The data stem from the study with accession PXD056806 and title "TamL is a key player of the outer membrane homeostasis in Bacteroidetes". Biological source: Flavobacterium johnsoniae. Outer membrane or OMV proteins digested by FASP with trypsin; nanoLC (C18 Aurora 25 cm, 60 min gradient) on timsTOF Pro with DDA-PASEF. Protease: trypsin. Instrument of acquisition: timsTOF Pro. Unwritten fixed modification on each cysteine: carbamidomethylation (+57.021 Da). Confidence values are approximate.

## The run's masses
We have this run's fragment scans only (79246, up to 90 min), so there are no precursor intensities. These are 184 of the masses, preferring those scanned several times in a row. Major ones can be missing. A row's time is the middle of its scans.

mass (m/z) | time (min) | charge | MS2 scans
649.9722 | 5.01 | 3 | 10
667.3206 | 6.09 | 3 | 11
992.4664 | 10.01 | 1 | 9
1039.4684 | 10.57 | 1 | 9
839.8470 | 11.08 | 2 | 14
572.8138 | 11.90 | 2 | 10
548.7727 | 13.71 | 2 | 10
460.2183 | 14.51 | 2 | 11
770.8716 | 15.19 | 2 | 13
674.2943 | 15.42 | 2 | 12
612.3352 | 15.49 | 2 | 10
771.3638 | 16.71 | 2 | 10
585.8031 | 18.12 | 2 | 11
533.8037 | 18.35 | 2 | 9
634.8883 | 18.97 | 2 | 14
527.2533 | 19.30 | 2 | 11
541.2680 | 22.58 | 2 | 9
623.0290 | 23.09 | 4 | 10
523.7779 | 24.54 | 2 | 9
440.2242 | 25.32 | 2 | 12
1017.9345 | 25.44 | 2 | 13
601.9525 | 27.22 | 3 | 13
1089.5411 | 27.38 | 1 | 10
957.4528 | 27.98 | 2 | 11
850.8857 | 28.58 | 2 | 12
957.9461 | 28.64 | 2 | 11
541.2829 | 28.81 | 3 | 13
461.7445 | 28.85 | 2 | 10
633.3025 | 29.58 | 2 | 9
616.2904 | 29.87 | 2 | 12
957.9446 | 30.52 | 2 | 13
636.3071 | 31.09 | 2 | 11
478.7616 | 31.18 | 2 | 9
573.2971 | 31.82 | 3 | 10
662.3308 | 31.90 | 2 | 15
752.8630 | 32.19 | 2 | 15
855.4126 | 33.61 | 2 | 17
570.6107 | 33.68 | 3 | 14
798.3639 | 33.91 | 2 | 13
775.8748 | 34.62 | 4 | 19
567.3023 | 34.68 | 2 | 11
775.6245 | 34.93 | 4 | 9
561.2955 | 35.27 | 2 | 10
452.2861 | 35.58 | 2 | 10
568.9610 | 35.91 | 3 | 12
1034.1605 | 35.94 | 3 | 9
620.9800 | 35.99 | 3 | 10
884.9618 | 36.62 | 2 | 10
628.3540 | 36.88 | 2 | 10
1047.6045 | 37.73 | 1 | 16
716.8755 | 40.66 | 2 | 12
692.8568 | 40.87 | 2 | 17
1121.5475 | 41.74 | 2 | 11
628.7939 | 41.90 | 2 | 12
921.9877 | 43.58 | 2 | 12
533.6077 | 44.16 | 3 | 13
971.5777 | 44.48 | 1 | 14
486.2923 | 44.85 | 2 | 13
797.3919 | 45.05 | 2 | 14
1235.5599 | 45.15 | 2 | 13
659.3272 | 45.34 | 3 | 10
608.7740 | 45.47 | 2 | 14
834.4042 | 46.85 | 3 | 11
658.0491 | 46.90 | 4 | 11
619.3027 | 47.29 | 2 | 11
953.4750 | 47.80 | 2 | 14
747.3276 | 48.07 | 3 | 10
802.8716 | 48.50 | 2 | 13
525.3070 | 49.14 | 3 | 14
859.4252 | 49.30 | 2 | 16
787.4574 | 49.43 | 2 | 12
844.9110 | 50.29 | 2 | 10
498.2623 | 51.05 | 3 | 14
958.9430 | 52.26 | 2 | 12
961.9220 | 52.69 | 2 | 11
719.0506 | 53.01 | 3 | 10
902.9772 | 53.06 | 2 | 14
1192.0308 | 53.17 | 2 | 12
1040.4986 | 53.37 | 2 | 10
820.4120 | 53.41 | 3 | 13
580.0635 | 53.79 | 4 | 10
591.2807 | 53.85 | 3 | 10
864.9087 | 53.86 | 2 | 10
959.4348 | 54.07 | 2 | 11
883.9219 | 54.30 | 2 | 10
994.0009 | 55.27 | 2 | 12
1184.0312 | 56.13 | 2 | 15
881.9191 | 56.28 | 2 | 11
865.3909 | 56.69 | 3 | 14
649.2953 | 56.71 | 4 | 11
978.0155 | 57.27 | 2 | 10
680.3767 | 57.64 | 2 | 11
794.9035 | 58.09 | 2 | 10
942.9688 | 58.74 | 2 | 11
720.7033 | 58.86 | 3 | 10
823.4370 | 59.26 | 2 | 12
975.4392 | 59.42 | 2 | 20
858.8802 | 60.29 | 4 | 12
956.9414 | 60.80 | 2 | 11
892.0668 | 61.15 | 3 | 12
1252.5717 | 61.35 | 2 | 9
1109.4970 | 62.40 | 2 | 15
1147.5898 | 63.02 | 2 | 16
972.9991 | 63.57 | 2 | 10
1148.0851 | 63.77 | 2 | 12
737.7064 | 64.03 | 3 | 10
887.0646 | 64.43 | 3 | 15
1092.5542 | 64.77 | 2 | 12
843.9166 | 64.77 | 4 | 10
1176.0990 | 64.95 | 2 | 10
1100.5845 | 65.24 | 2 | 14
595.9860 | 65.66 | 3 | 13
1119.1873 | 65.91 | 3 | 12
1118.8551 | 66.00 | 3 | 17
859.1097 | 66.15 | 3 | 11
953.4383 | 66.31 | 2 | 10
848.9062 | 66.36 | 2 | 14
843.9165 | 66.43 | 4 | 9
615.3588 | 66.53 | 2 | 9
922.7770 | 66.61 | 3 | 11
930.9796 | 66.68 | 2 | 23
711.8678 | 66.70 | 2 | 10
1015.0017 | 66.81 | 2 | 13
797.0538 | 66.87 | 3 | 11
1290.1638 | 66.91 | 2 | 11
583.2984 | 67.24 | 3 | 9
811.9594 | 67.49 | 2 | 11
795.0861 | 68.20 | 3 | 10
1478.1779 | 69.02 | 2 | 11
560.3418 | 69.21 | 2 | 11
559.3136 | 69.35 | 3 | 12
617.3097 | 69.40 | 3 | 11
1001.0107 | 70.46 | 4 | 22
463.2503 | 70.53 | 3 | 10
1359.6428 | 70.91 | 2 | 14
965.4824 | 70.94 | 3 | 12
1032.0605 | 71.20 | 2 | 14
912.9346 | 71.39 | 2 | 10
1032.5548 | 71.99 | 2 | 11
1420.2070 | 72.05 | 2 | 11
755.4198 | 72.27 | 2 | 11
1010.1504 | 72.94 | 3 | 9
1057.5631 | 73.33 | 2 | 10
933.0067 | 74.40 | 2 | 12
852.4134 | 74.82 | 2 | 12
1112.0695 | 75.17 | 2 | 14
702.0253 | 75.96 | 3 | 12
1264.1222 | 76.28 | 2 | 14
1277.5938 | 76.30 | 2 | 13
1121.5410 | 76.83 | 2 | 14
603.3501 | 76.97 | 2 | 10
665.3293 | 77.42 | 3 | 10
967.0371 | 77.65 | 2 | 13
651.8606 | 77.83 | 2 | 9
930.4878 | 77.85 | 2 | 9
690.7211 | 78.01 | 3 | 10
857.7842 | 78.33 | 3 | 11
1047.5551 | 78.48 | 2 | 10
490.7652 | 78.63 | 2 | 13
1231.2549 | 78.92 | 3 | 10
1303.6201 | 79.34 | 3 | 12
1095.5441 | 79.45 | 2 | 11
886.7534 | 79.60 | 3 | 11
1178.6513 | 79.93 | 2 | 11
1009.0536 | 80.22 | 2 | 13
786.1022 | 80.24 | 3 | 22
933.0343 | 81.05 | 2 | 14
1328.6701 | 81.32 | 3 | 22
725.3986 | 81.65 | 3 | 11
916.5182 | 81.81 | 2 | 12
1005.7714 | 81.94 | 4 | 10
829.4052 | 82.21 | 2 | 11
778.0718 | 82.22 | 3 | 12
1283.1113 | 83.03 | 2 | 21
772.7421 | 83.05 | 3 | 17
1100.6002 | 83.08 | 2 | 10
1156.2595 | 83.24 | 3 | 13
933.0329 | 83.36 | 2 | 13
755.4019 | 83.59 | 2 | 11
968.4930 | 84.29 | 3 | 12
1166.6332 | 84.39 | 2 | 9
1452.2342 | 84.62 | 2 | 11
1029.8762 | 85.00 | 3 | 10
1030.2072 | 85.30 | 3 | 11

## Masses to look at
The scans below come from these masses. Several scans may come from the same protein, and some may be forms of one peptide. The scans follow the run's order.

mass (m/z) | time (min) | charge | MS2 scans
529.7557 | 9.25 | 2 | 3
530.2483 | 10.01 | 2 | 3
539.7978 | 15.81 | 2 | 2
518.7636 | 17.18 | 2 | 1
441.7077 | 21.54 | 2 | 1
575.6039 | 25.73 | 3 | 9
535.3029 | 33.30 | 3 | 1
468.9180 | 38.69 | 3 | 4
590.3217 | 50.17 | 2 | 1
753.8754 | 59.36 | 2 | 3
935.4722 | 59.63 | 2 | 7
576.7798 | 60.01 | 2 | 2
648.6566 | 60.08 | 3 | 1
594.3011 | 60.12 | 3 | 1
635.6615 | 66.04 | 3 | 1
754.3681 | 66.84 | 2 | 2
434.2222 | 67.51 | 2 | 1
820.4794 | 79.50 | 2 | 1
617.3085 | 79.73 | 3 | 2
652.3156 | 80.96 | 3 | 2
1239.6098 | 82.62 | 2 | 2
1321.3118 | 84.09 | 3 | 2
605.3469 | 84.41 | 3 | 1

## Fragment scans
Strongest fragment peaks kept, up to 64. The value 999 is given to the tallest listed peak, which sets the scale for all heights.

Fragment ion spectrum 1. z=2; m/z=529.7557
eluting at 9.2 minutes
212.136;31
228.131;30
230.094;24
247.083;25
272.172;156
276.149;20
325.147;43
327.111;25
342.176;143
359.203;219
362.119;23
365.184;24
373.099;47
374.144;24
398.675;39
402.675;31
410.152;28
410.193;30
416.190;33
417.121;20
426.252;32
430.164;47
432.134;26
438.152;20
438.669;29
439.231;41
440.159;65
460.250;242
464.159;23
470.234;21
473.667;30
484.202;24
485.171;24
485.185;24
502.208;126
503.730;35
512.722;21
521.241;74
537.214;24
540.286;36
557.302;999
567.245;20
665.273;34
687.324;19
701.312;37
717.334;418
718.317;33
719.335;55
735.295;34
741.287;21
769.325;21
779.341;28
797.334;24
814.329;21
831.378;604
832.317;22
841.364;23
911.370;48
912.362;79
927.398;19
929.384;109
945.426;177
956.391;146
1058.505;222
Fragment annotation:
y2	272.172
y3	359.203
y4	460.250
y5	557.302
y6	717.334
y7	831.378
y7^2	416.190
y8	945.426
b2	228.131
b3	342.176
b4	502.208
y8-H2O	927.398
b3-NH3	325.147
b4-H2O	484.202
b4-NH3	485.185
b7-H2O	769.325
precursor-NH3^2	521.241
precursor	1058.505
Peptide call: LNNCPTSPR
Posterior probability: 0.99
Source protein: Large ribosomal subunit protein uL22 (rplV, A5FMZ5)

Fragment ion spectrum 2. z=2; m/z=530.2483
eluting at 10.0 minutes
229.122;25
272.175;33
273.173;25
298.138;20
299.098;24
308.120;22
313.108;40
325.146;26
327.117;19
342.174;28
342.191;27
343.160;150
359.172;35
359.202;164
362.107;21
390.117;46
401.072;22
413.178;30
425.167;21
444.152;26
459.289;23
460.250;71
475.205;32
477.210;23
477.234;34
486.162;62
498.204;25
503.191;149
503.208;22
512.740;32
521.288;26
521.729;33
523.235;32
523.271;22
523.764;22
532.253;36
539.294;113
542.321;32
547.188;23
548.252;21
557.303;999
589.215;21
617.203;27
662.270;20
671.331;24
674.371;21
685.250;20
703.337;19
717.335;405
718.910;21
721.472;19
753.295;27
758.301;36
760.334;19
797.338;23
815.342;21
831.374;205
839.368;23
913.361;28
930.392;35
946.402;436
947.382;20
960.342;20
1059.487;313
Against scan 1, this peptide measures about 0.99 Da heavier. The peaks in common include that scan's y2, y3, y4, y5, y6 and y7. Moved by the same mass: scan 1's b2 to 229.122, b3 to 343.160, b4 to 503.191, y8 to 946.402.
Fragment annotation:
y2	272.175
y3	359.202
y4	460.250
y5	557.303
y6	717.335
y6^2	359.172
y7	831.374
y8	946.402
b2	229.122
b3	343.160
b4	503.191
y3-NH3	342.174
y5-H2O	539.294
b3-H2O	325.146
b4-NH3	486.162
precursor-NH3^2	521.729
precursor	1059.487
Peptide call: LN[Deamidated]NCPTSPR
Posterior probability: 0.99
Source protein: Large ribosomal subunit protein uL22 (rplV, A5FMZ5)

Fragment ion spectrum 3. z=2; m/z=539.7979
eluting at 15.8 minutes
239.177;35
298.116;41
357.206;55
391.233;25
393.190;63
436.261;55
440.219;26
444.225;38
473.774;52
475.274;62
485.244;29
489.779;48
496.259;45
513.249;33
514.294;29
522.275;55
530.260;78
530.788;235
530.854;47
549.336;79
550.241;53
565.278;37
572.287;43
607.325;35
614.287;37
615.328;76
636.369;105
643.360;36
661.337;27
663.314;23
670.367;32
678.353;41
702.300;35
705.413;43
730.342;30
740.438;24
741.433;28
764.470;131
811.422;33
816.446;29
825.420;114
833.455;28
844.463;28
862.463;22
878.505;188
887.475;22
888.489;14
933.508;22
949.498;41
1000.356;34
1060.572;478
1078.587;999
Fragment annotation:
y5	549.336
y6	636.369
y7	764.470
y8	878.505
y9^2	475.274
b5	530.260
precursor-H2O^2	530.788
precursor	1078.587
Peptide call: EANKSIAFAK
Posterior probability: 0.99
Source protein: Large ribosomal subunit protein uL22 (rplV, A5FMZ5)

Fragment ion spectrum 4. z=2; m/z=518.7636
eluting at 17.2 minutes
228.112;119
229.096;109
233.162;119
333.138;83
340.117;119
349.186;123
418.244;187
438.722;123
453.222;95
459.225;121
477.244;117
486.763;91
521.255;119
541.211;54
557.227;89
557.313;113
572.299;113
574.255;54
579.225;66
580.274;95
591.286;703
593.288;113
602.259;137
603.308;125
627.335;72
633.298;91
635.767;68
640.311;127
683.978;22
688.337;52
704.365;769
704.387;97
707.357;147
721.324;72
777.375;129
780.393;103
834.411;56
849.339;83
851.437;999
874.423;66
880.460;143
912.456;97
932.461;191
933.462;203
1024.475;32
Fragment annotation:
y3	349.186
y4	477.244
y5	591.286
y6	704.365
y7	851.437
b6	688.337
y4-H2O	459.225
y5-NH3	574.255
y7-NH3	834.411
y8-NH3^2	453.222
Peptide call: NAFINQSSR
Posterior probability: 0.99
Source protein: histidine kinase (SAMN05444388_12012, A0A1M5VUL0)

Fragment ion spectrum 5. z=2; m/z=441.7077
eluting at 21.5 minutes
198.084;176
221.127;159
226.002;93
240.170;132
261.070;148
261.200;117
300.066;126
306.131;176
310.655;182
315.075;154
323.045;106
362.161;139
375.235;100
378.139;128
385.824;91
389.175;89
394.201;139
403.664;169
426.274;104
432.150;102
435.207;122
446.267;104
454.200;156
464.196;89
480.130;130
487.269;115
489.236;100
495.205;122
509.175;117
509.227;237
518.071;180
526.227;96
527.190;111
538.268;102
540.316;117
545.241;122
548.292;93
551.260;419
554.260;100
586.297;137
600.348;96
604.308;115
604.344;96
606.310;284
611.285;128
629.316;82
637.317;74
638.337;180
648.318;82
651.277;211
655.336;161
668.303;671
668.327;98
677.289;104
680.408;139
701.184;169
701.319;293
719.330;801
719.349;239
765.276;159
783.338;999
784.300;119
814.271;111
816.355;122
Fragment annotation:
y4	554.260
y5	611.285
y6	668.303
y7	783.338
y6-CH4SO	604.308
y6-NH3	651.277
Peptide call: VDGGM[Oxidation]M[Oxidation]LK
Posterior probability: 0.99
Source protein: Large ribosomal subunit protein uL22 (rplV, A5FMZ5)

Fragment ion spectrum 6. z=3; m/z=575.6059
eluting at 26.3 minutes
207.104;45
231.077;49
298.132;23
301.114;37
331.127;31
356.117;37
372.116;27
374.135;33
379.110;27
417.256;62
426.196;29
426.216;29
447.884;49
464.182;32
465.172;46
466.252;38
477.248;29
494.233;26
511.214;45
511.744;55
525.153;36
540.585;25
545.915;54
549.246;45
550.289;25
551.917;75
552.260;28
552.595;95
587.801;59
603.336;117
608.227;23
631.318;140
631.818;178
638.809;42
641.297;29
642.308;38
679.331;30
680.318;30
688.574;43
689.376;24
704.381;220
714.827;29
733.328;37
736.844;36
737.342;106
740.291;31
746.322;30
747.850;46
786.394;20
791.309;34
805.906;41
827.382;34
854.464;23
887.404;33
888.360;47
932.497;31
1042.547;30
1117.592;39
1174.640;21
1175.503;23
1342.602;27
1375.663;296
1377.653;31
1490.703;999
Fragment annotation: nothing assigned
Peptide call: not identified

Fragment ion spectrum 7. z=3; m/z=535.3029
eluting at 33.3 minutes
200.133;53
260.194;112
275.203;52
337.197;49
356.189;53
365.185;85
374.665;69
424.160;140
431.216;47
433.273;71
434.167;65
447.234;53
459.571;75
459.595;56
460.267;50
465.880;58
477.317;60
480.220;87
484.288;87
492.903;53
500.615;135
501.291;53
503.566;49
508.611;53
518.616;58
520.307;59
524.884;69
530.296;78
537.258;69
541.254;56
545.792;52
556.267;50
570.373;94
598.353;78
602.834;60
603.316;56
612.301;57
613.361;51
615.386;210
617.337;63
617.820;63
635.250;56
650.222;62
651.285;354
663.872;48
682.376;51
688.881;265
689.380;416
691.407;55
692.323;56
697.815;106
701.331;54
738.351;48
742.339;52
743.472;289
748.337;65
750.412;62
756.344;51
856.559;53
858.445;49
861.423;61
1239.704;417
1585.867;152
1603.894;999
Fragment annotation:
y2	260.194
y5	615.386
y6	743.472
y7	856.559
y8^2	477.317
y11	1239.704
y12^2	688.881
y12^3	459.595
b4	480.220
b6	651.285
b7	748.337
b8	861.423
b8^2	431.216
y5-NH3	598.353
a3	337.197
precursor	1603.894
internal HDGN	424.160
internal IKNQ	484.288
y12^2 M+1	689.380
Peptide call: NLHDGNPIKNQLIK
Posterior probability: 0.99
Source protein: Phosphoenolpyruvate carboxylase (SAMN05444388_11547, A0A1M5UYW8)

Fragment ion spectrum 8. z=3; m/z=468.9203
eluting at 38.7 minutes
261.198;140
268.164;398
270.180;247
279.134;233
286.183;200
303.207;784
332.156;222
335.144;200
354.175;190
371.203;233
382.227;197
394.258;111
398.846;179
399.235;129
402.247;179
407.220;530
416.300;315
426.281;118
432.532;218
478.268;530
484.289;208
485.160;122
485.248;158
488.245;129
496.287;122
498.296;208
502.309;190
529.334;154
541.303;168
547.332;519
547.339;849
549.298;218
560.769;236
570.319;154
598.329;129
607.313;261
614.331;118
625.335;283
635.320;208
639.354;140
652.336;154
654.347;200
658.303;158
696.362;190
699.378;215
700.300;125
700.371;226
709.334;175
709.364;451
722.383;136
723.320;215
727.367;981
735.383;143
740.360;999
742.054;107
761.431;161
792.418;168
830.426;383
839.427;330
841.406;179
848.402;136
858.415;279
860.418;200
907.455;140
Fragment annotation:
y3	416.300
y4	547.339
y7	792.418
y8	907.455
b3	399.235
b4	498.296
b7	727.367
b8	858.415
y2-NH3	286.183
b6-H2O	652.336
b7-H2O	709.364
b11-NH3^2	607.313
a7	699.378
internal RVD	371.203
internal IRVD	484.289
Peptide call: EIRVDGGMMLKR
Posterior probability: 0.99
Source protein: Large ribosomal subunit protein uL22 (rplV, A5FMZ5)

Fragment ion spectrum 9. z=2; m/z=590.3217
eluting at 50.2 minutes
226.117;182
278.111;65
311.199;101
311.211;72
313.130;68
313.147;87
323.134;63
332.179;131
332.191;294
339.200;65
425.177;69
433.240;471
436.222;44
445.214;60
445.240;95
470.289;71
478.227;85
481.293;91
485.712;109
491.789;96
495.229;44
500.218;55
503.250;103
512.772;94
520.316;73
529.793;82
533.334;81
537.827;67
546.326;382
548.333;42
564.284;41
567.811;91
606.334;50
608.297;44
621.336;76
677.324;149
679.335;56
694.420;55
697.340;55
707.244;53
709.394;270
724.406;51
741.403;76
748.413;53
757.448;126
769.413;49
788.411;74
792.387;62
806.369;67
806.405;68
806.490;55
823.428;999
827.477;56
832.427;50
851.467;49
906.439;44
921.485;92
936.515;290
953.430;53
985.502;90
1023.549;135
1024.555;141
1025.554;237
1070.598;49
Fragment annotation:
y3	332.191
y4	433.240
y5	546.326
y6	709.394
y7	823.428
y8	936.515
y9	1023.549
y7-NH3	806.405
b3-H2O	226.117
b4-H2O	339.200
internal SINY	478.227
y9 M+1	1024.555
Peptide call: GVSINYLTNAK
Posterior probability: 0.99
Source protein: Glutamate synthase [NADPH] large chain (SAMN05444388_106100, A0A1M5PZL2)

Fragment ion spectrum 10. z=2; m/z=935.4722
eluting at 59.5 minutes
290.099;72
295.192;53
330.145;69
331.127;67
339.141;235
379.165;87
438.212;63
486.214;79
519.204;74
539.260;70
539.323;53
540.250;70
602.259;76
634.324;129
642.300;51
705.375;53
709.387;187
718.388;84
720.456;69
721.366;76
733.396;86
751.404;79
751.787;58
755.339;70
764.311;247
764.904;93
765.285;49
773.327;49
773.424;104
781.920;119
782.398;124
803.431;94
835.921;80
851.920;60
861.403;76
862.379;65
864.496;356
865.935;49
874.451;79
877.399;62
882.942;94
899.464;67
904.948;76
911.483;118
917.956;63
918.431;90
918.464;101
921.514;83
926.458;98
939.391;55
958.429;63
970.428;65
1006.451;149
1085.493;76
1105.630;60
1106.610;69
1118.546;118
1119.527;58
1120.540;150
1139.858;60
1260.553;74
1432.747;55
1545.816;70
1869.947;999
Fragment annotation:
y10	1006.451
y11	1119.527
y14	1432.747
b3	339.141
b4	438.212
b5	539.260
b7	751.404
b8	864.496
b9	921.514
b11	1105.630
b14^2	718.388
b15^2	782.398
b17^2	882.942
y3-NH3	290.099
y5-NH3	519.204
b6-H2O	634.324
b7-H2O	733.396
b14-H2O^2	709.387
b15-H2O	1545.816
b17-NH3^2	874.451
precursor-H2O^2	926.458
internal NN[Deamidated]T	331.127
Peptide call: SNHVTIVLGAINN[Deamidated]TQSNS
Posterior probability: 0.30
Other possibilities: SNHVTIVLGAIN[Deamidated]NTQSNS [0.30]; SNHVTIVLGAINNTQSN[Deamidated]S [0.10]; SNHVTIVLGAINNTQ[Deamidated]SNS [0.05]
The peaks do not settle the modification site.
Source protein: Large ribosomal subunit protein uL22 (rplV, A5FMZ5), if the peptide is right

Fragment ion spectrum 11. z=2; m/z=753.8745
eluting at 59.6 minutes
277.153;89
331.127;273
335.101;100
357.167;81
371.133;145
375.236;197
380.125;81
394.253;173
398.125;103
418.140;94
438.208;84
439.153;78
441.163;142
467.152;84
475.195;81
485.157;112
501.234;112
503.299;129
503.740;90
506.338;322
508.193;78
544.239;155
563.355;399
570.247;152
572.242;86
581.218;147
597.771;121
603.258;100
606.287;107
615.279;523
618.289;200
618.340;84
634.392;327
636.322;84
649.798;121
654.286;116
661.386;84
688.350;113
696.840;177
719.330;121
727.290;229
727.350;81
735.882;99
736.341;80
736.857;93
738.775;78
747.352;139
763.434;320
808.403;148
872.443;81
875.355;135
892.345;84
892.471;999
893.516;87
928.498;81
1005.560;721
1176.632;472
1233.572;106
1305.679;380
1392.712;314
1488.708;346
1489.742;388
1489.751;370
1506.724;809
Fragment annotation:
y4	506.338
y5	563.355
y6	634.392
y7	763.434
y8	892.471
y9	1005.560
y11	1176.632
y12	1305.679
y13	1392.712
y13^2	696.840
b3	331.127
b6	615.279
y13-NH3^2	688.350
b5-NH3	485.157
b7-NH3	727.290
Peptide call: NSEGNLEEAGLFVK
Posterior probability: 0.99
Source protein: Large ribosomal subunit protein uL22 (rplV, A5FMZ5)

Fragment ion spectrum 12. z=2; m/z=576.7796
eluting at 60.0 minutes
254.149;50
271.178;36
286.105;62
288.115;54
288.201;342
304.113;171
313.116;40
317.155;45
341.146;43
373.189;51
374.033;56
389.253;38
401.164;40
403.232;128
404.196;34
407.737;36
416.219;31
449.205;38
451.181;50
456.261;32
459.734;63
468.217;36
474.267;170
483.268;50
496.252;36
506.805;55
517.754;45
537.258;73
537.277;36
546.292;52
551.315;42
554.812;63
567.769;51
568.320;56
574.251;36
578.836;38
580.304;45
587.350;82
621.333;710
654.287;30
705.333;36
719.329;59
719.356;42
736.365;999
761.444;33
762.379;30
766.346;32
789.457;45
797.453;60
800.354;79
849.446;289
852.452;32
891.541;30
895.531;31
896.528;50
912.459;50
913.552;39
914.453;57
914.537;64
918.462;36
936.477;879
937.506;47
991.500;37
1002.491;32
Fragment annotation:
y2	288.201
y3	403.232
y4	474.267
y5	621.333
y6	736.365
y7	849.446
y8	936.477
b3	304.113
y2-NH3	271.178
y4-H2O	456.261
y6-NH3	719.329
y7-H2O^2	416.219
y8-H2O	918.462
y8-H2O^2	459.734
b3-H2O	286.105
precursor-H2O^2	567.769
Peptide call: SESLDFADLR
Posterior probability: 0.99
Source protein: Phosphoenolpyruvate carboxylase (SAMN05444388_11547, A0A1M5UYW8)

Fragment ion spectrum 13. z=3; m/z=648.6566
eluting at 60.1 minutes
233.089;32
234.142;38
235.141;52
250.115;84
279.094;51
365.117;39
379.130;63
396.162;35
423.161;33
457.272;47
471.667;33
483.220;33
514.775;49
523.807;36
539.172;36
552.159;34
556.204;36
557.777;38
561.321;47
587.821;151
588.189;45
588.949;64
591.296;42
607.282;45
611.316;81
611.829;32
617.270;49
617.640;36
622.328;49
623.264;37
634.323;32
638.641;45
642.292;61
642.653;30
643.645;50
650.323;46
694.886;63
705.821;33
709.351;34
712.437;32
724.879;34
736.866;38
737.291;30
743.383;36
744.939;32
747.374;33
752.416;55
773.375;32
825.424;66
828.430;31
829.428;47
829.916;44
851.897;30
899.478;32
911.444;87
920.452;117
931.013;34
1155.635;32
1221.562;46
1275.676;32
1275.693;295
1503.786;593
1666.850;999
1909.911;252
Fragment annotation:
y2	234.142
y5	561.321
y10^2	587.821
y11	1275.676
y12^2	694.886
y13	1503.786
y14	1666.850
b4	556.204
y8-NH3^2	457.272
y9-NH3^2	514.775
y13-H2O^2	743.383
y14-NH3^2	825.424
b3-H2O	423.161
b4-NH3	539.172
a2	250.115
precursor-H2O^3	642.653
Peptide call: NYYDLTEDQKIDVLSK
Posterior probability: 0.90
Source protein: Phosphoenolpyruvate carboxylase (SAMN05444388_11547, A0A1M5UYW8)

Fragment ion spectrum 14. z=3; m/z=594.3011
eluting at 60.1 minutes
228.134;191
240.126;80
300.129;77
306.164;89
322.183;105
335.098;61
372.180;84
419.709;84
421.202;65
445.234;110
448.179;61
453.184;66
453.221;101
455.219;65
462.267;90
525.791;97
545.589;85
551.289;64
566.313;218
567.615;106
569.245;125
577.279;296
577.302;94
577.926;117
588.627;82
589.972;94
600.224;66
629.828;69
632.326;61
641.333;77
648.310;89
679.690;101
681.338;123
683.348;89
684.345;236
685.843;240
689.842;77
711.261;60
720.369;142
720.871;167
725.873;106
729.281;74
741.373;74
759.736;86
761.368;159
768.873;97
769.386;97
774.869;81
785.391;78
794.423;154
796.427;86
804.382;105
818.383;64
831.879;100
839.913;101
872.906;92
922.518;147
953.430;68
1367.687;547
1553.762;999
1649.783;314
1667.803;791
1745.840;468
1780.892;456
Fragment annotation:
y2	322.183
y4	566.313
y5	681.338
y6	794.423
y7	922.518
y10^2	641.333
y12^2	720.369
y13	1553.762
y14	1667.803
b2	228.134
y10-H2O^2	632.326
y13-NH3^2	768.873
y14-H2O	1649.783
precursor-NH3^3	588.627
precursor	1780.892
internal NNA	300.129
y12^2 M+1	720.871
Peptide call: LNNASETEKIDLMFR
Posterior probability: 0.99
Source protein: Phosphoenolpyruvate carboxylase (SAMN05444388_11547, A0A1M5UYW8)

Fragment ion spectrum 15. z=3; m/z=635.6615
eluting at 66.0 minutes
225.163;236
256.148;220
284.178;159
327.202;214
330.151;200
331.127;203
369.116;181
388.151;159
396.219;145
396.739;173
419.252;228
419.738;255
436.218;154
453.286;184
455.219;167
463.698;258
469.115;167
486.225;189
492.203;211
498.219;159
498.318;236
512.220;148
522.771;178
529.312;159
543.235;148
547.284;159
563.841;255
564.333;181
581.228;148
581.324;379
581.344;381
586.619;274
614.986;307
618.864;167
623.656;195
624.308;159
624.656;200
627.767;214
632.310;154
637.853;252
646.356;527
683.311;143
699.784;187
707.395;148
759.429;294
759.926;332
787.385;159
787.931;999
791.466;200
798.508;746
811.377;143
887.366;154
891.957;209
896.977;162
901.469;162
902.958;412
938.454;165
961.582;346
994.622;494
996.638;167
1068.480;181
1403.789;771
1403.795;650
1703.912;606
Relative to scan 11, this peptide measures about 398.23 Da heavier. Shared peaks include scan 11's b3. Moved by the same mass: scan 11's y5 to 961.582 (y8 here), y9 to 1403.789 (y12 here), y12 to 1703.912 (y15 here).
Fragment annotation:
y6	791.466
y8	961.582
y10^2	581.344
y12	1403.789
y13^2	759.429
y14^2	787.931
y15	1703.912
b3	331.127
b4	388.151
internal NLEE	486.225
y13^2 M+1	759.926
Peptide call: NSEGNLEEAGLFVKEIR
Posterior probability: 0.90
Source protein: Large ribosomal subunit protein uL22 (rplV, A5FMZ5)

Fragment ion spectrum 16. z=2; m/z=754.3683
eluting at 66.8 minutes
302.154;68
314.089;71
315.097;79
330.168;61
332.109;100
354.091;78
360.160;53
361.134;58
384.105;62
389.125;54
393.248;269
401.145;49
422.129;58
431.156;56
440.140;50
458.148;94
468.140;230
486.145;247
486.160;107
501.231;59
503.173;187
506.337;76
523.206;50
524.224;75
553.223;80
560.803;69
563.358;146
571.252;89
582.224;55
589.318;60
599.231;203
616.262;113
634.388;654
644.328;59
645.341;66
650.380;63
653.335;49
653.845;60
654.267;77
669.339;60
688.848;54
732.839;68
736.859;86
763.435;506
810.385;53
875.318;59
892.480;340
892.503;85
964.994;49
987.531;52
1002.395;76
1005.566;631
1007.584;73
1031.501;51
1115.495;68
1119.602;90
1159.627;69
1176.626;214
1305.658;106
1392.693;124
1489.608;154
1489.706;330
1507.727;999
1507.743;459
Compared with scan 11, this peptide measures about 0.99 Da heavier. Shared peaks include that scan's y5, y6, y7, y8, y9, y11, y12 and y13. Moved by the same mass: that scan's b3 to 332.109, b6 to 616.262.
Fragment annotation:
y3	393.248
y4	506.337
y5	563.358
y6	634.388
y7	763.435
y8	892.480
y9	1005.566
y10	1119.602
y11	1176.626
y12	1305.658
y12^2	653.335
y13	1392.693
b3	332.109
b4	389.125
b5	503.173
b6	616.262
b10	1002.395
b11	1115.495
y12-H2O^2	644.328
b5-NH3	486.145
b6-NH3	599.231
a4	361.134
precursor	1507.727
Peptide call: N[Deamidated]SEGNLEEAGLFVK
Posterior probability: 0.98
Source protein: Large ribosomal subunit protein uL22 (rplV, A5FMZ5)

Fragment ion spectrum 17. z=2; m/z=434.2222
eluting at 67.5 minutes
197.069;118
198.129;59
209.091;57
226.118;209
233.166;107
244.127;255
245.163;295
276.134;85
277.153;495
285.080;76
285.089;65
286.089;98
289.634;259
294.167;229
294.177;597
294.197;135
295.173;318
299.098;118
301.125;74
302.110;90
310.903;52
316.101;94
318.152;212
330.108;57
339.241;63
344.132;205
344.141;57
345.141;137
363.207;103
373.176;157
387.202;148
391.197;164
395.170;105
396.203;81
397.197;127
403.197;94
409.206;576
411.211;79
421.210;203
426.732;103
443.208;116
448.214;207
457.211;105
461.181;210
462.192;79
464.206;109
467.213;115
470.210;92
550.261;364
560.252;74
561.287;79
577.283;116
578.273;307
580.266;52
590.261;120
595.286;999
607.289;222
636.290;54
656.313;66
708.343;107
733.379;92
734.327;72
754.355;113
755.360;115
Fragment annotation: nothing assigned
Peptide call: no confident match

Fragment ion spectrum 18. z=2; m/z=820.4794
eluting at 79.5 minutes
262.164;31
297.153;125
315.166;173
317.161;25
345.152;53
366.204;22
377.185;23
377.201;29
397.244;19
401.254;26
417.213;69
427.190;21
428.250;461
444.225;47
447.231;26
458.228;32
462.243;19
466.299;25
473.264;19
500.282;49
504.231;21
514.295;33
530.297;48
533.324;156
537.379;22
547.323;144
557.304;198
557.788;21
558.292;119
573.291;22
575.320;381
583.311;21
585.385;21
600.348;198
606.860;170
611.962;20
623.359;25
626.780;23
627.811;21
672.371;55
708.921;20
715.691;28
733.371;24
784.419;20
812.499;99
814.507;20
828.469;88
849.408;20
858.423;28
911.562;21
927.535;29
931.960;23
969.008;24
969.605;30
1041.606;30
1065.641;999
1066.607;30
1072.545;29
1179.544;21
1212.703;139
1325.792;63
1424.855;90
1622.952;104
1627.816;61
Fragment annotation:
y6	600.348
y8	812.499
y9	911.562
y11	1065.641
y11^2	533.324
y12	1212.703
y12^2	606.860
y13	1325.792
y14	1424.855
b3	315.166
b4	428.250
b5	575.320
b6	672.371
b8	828.469
b9	927.535
y6-NH3	583.311
b3-H2O	297.153
b5-H2O	557.304
b5-NH3	558.292
a5	547.323
internal PGVVI	466.299
Peptide call: NTVLFPGVVIPISAGR
Posterior probability: 0.99
Source protein: Lon protease (lon, A5FG89)

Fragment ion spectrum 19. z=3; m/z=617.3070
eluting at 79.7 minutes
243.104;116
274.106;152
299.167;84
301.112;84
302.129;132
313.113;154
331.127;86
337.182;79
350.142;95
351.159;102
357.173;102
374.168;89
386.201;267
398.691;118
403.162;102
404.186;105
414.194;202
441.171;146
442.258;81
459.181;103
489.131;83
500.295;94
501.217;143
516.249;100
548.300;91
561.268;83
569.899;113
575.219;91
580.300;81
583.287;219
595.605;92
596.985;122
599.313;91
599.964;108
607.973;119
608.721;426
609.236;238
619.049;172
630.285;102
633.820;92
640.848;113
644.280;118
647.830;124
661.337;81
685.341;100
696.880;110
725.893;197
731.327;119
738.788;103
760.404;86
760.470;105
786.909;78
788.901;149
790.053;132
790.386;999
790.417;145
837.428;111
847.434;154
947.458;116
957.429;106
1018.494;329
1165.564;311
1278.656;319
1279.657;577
Fragment annotation:
y6	790.386
y8	1018.494
y9	1165.564
y9^2	583.287
y10	1278.656
y13^2	760.404
y14^2	788.901
b3	274.106
b4	331.127
b6	459.181
b8	685.341
b10	947.458
b13^2	647.830
y15-H2O^2	837.428
b4-H2O	313.113
b6-H2O	441.171
internal GDGA	301.112
internal PHDFF	644.280
Peptide call: TGDGAGILFDIPHDFFK
Posterior probability: 0.99
Source protein: Glutamate synthase [NADPH] large chain (SAMN05444388_106100, A0A1M5PZL2)

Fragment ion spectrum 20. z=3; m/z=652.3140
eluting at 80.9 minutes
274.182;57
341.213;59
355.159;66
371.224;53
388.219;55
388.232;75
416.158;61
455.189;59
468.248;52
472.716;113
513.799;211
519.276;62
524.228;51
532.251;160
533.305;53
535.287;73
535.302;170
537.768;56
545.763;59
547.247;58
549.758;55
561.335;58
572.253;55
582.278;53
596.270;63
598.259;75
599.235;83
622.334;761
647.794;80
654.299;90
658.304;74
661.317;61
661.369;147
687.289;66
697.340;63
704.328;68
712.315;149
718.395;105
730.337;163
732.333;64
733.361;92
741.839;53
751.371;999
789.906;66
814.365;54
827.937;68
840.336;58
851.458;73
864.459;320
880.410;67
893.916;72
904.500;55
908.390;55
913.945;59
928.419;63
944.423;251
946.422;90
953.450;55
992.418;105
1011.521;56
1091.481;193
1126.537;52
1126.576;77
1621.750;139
Fragment annotation:
y2	274.182
y3	388.232
y4	535.302
y5	622.334
y6	751.371
y7	864.459
y8	1011.521
y9	1126.537
b6	730.337
b8	944.423
b8^2	472.716
b9	1091.481
y6-H2O	733.361
b3-H2O	355.159
b5-H2O	599.235
b6-H2O	712.315
b11-H2O^2	658.304
Peptide call: EKDDELVDFLESFNVR
Posterior probability: 0.99
Source protein: Phosphoenolpyruvate carboxylase (SAMN05444388_11547, A0A1M5UYW8)

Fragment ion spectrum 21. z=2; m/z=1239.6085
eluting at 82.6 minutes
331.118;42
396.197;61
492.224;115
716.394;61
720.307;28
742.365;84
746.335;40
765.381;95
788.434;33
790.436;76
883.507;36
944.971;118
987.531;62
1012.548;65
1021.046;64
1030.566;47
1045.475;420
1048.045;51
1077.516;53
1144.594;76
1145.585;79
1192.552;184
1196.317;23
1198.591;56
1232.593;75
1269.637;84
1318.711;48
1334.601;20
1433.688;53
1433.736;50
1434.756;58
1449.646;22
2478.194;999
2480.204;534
Fragment annotation:
y4	492.224
y6	720.307
y9	1045.475
y10	1192.552
y12	1334.601
y13	1449.646
b6	716.394
b10	1144.594
b13	1433.736
b8-NH3	883.507
b9-NH3	1012.548
b11-NH3	1198.591
b12-NH3	1269.637
precursor	2478.194
Peptide call: QIVLFDAIEDAAFPEVNNMEGR
Posterior probability: 0.90
Source protein: Phosphoenolpyruvate carboxylase (SAMN05444388_11547, A0A1M5UYW8)

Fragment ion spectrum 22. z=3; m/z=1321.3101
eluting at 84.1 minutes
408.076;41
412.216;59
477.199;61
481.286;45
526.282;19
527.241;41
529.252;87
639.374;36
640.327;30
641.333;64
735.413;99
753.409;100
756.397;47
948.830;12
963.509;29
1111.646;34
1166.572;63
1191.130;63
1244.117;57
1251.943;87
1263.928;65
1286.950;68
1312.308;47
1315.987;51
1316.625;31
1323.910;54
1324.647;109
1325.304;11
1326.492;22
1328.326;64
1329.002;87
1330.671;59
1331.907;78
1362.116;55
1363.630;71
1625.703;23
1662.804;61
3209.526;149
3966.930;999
Fragment annotation:
y23^2	1362.116
y27	3209.526
b4	412.216
b5	527.241
b6	640.327
b7	753.409
Peptide call: NPTVDIIPLFESVDDLQNAHQIMEQLYTNPEYSK
Posterior probability: 0.60
Source protein: Phosphoenolpyruvate carboxylase (SAMN05444388_11547, A0A1M5UYW8), if the peptide is right

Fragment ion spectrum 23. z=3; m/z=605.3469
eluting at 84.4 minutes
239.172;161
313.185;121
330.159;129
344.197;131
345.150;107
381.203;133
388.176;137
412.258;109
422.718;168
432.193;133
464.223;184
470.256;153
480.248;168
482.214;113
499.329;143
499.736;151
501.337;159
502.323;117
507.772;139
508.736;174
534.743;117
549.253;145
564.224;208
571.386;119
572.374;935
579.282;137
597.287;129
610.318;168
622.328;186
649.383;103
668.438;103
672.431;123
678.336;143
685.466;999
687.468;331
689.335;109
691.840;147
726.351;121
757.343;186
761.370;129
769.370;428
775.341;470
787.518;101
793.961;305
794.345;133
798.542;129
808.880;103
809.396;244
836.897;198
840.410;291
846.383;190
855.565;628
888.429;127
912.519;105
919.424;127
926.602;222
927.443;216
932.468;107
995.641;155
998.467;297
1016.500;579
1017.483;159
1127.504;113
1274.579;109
Fragment annotation:
y4	501.337
y5	572.374
y6	685.466
y7	798.542
y8	855.565
y9	926.602
b7	775.341
b7^2	388.176
b8	888.429
y6-NH3	668.438
b10-H2O	998.467
b10-H2O^2	499.736
internal LAQ	313.185
Peptide call: DLTDKSDIAGILAQLLK
Posterior probability: 0.99
Source protein: Peptidase family M16 domain protein (Fjoh_2253, A5FHP1)
Probable second peptide in the scan: VTVDKFEASAGWFMTK [z=3] - y6 769.370, y7 840.410, y8 927.443, y11 1274.579

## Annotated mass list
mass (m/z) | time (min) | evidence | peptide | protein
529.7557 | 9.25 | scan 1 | LNNCPTSPR | rplV
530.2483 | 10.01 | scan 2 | LN[Deamidated]NCPTSPR | rplV
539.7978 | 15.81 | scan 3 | EANKSIAFAK | rplV
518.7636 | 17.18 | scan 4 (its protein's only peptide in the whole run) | NAFINQSSR | histidine kinase (A0A1M5VUL0) (rests on one peptide)
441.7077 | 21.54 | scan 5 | VDGGM[Oxidation]M[Oxidation]LK | rplV
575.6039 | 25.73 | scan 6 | unknown | -
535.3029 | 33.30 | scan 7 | NLHDGNPIKNQLIK | Phosphoenolpyruvate carboxylase (A0A1M5UYW8)
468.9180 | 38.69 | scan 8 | EIRVDGGMMLKR | rplV
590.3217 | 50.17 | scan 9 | GVSINYLTNAK | Glutamate synthase [NADPH] large chain (A0A1M5PZL2)
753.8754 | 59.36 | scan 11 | NSEGNLEEAGLFVK | rplV
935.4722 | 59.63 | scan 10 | SNHVTIVLGAINN[Deamidated]TQSNS (only a guess) | rplV, if the peptide is right
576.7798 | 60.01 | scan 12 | SESLDFADLR | Phosphoenolpyruvate carboxylase (A0A1M5UYW8)
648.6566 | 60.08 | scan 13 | NYYDLTEDQKIDVLSK | Phosphoenolpyruvate carboxylase (A0A1M5UYW8)
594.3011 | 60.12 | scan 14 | LNNASETEKIDLMFR | Phosphoenolpyruvate carboxylase (A0A1M5UYW8)
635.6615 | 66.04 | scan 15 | NSEGNLEEAGLFVKEIR | rplV
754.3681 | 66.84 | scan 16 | N[Deamidated]SEGNLEEAGLFVK | rplV
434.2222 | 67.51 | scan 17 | unknown | -
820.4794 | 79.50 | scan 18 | NTVLFPGVVIPISAGR | lon
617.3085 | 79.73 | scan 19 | TGDGAGILFDIPHDFFK | Glutamate synthase [NADPH] large chain (A0A1M5PZL2)
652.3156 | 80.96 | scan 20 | EKDDELVDFLESFNVR | Phosphoenolpyruvate carboxylase (A0A1M5UYW8)
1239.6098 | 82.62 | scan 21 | QIVLFDAIEDAAFPEVNNMEGR | Phosphoenolpyruvate carboxylase (A0A1M5UYW8)
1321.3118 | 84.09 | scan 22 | NPTVDIIPLFESVDDLQNAHQIMEQLYTNPEYSK (uncertain) | Phosphoenolpyruvate carboxylase (A0A1M5UYW8), if the peptide is right
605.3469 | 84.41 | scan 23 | DLTDKSDIAGILAQLLK | Peptidase family M16 domain protein (A5FHP1)

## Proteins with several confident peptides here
- Scans 1, 2, 3, 5, 8, 11, 15 and 16: 6 peptides of Large ribosomal subunit protein uL22 (rplV, A5FMZ5). These scans cover residues 14-32 and 79-104 of its 137 residues. Scan 10 may belong here too.
- Scans 7, 12, 13, 14, 20 and 21: 6 peptides of Phosphoenolpyruvate carboxylase (SAMN05444388_11547, A0A1M5UYW8). These scans cover residues 69-83, 91-112, 126-141, 224-237, 388-403 and 682-691 of its 861 residues. Scan 22 may belong here too.
- Scans 9 and 19: 2 peptides of Glutamate synthase [NADPH] large chain (SAMN05444388_106100, A0A1M5PZL2). These scans cover residues 71-87 and 952-962 of its 1519 residues.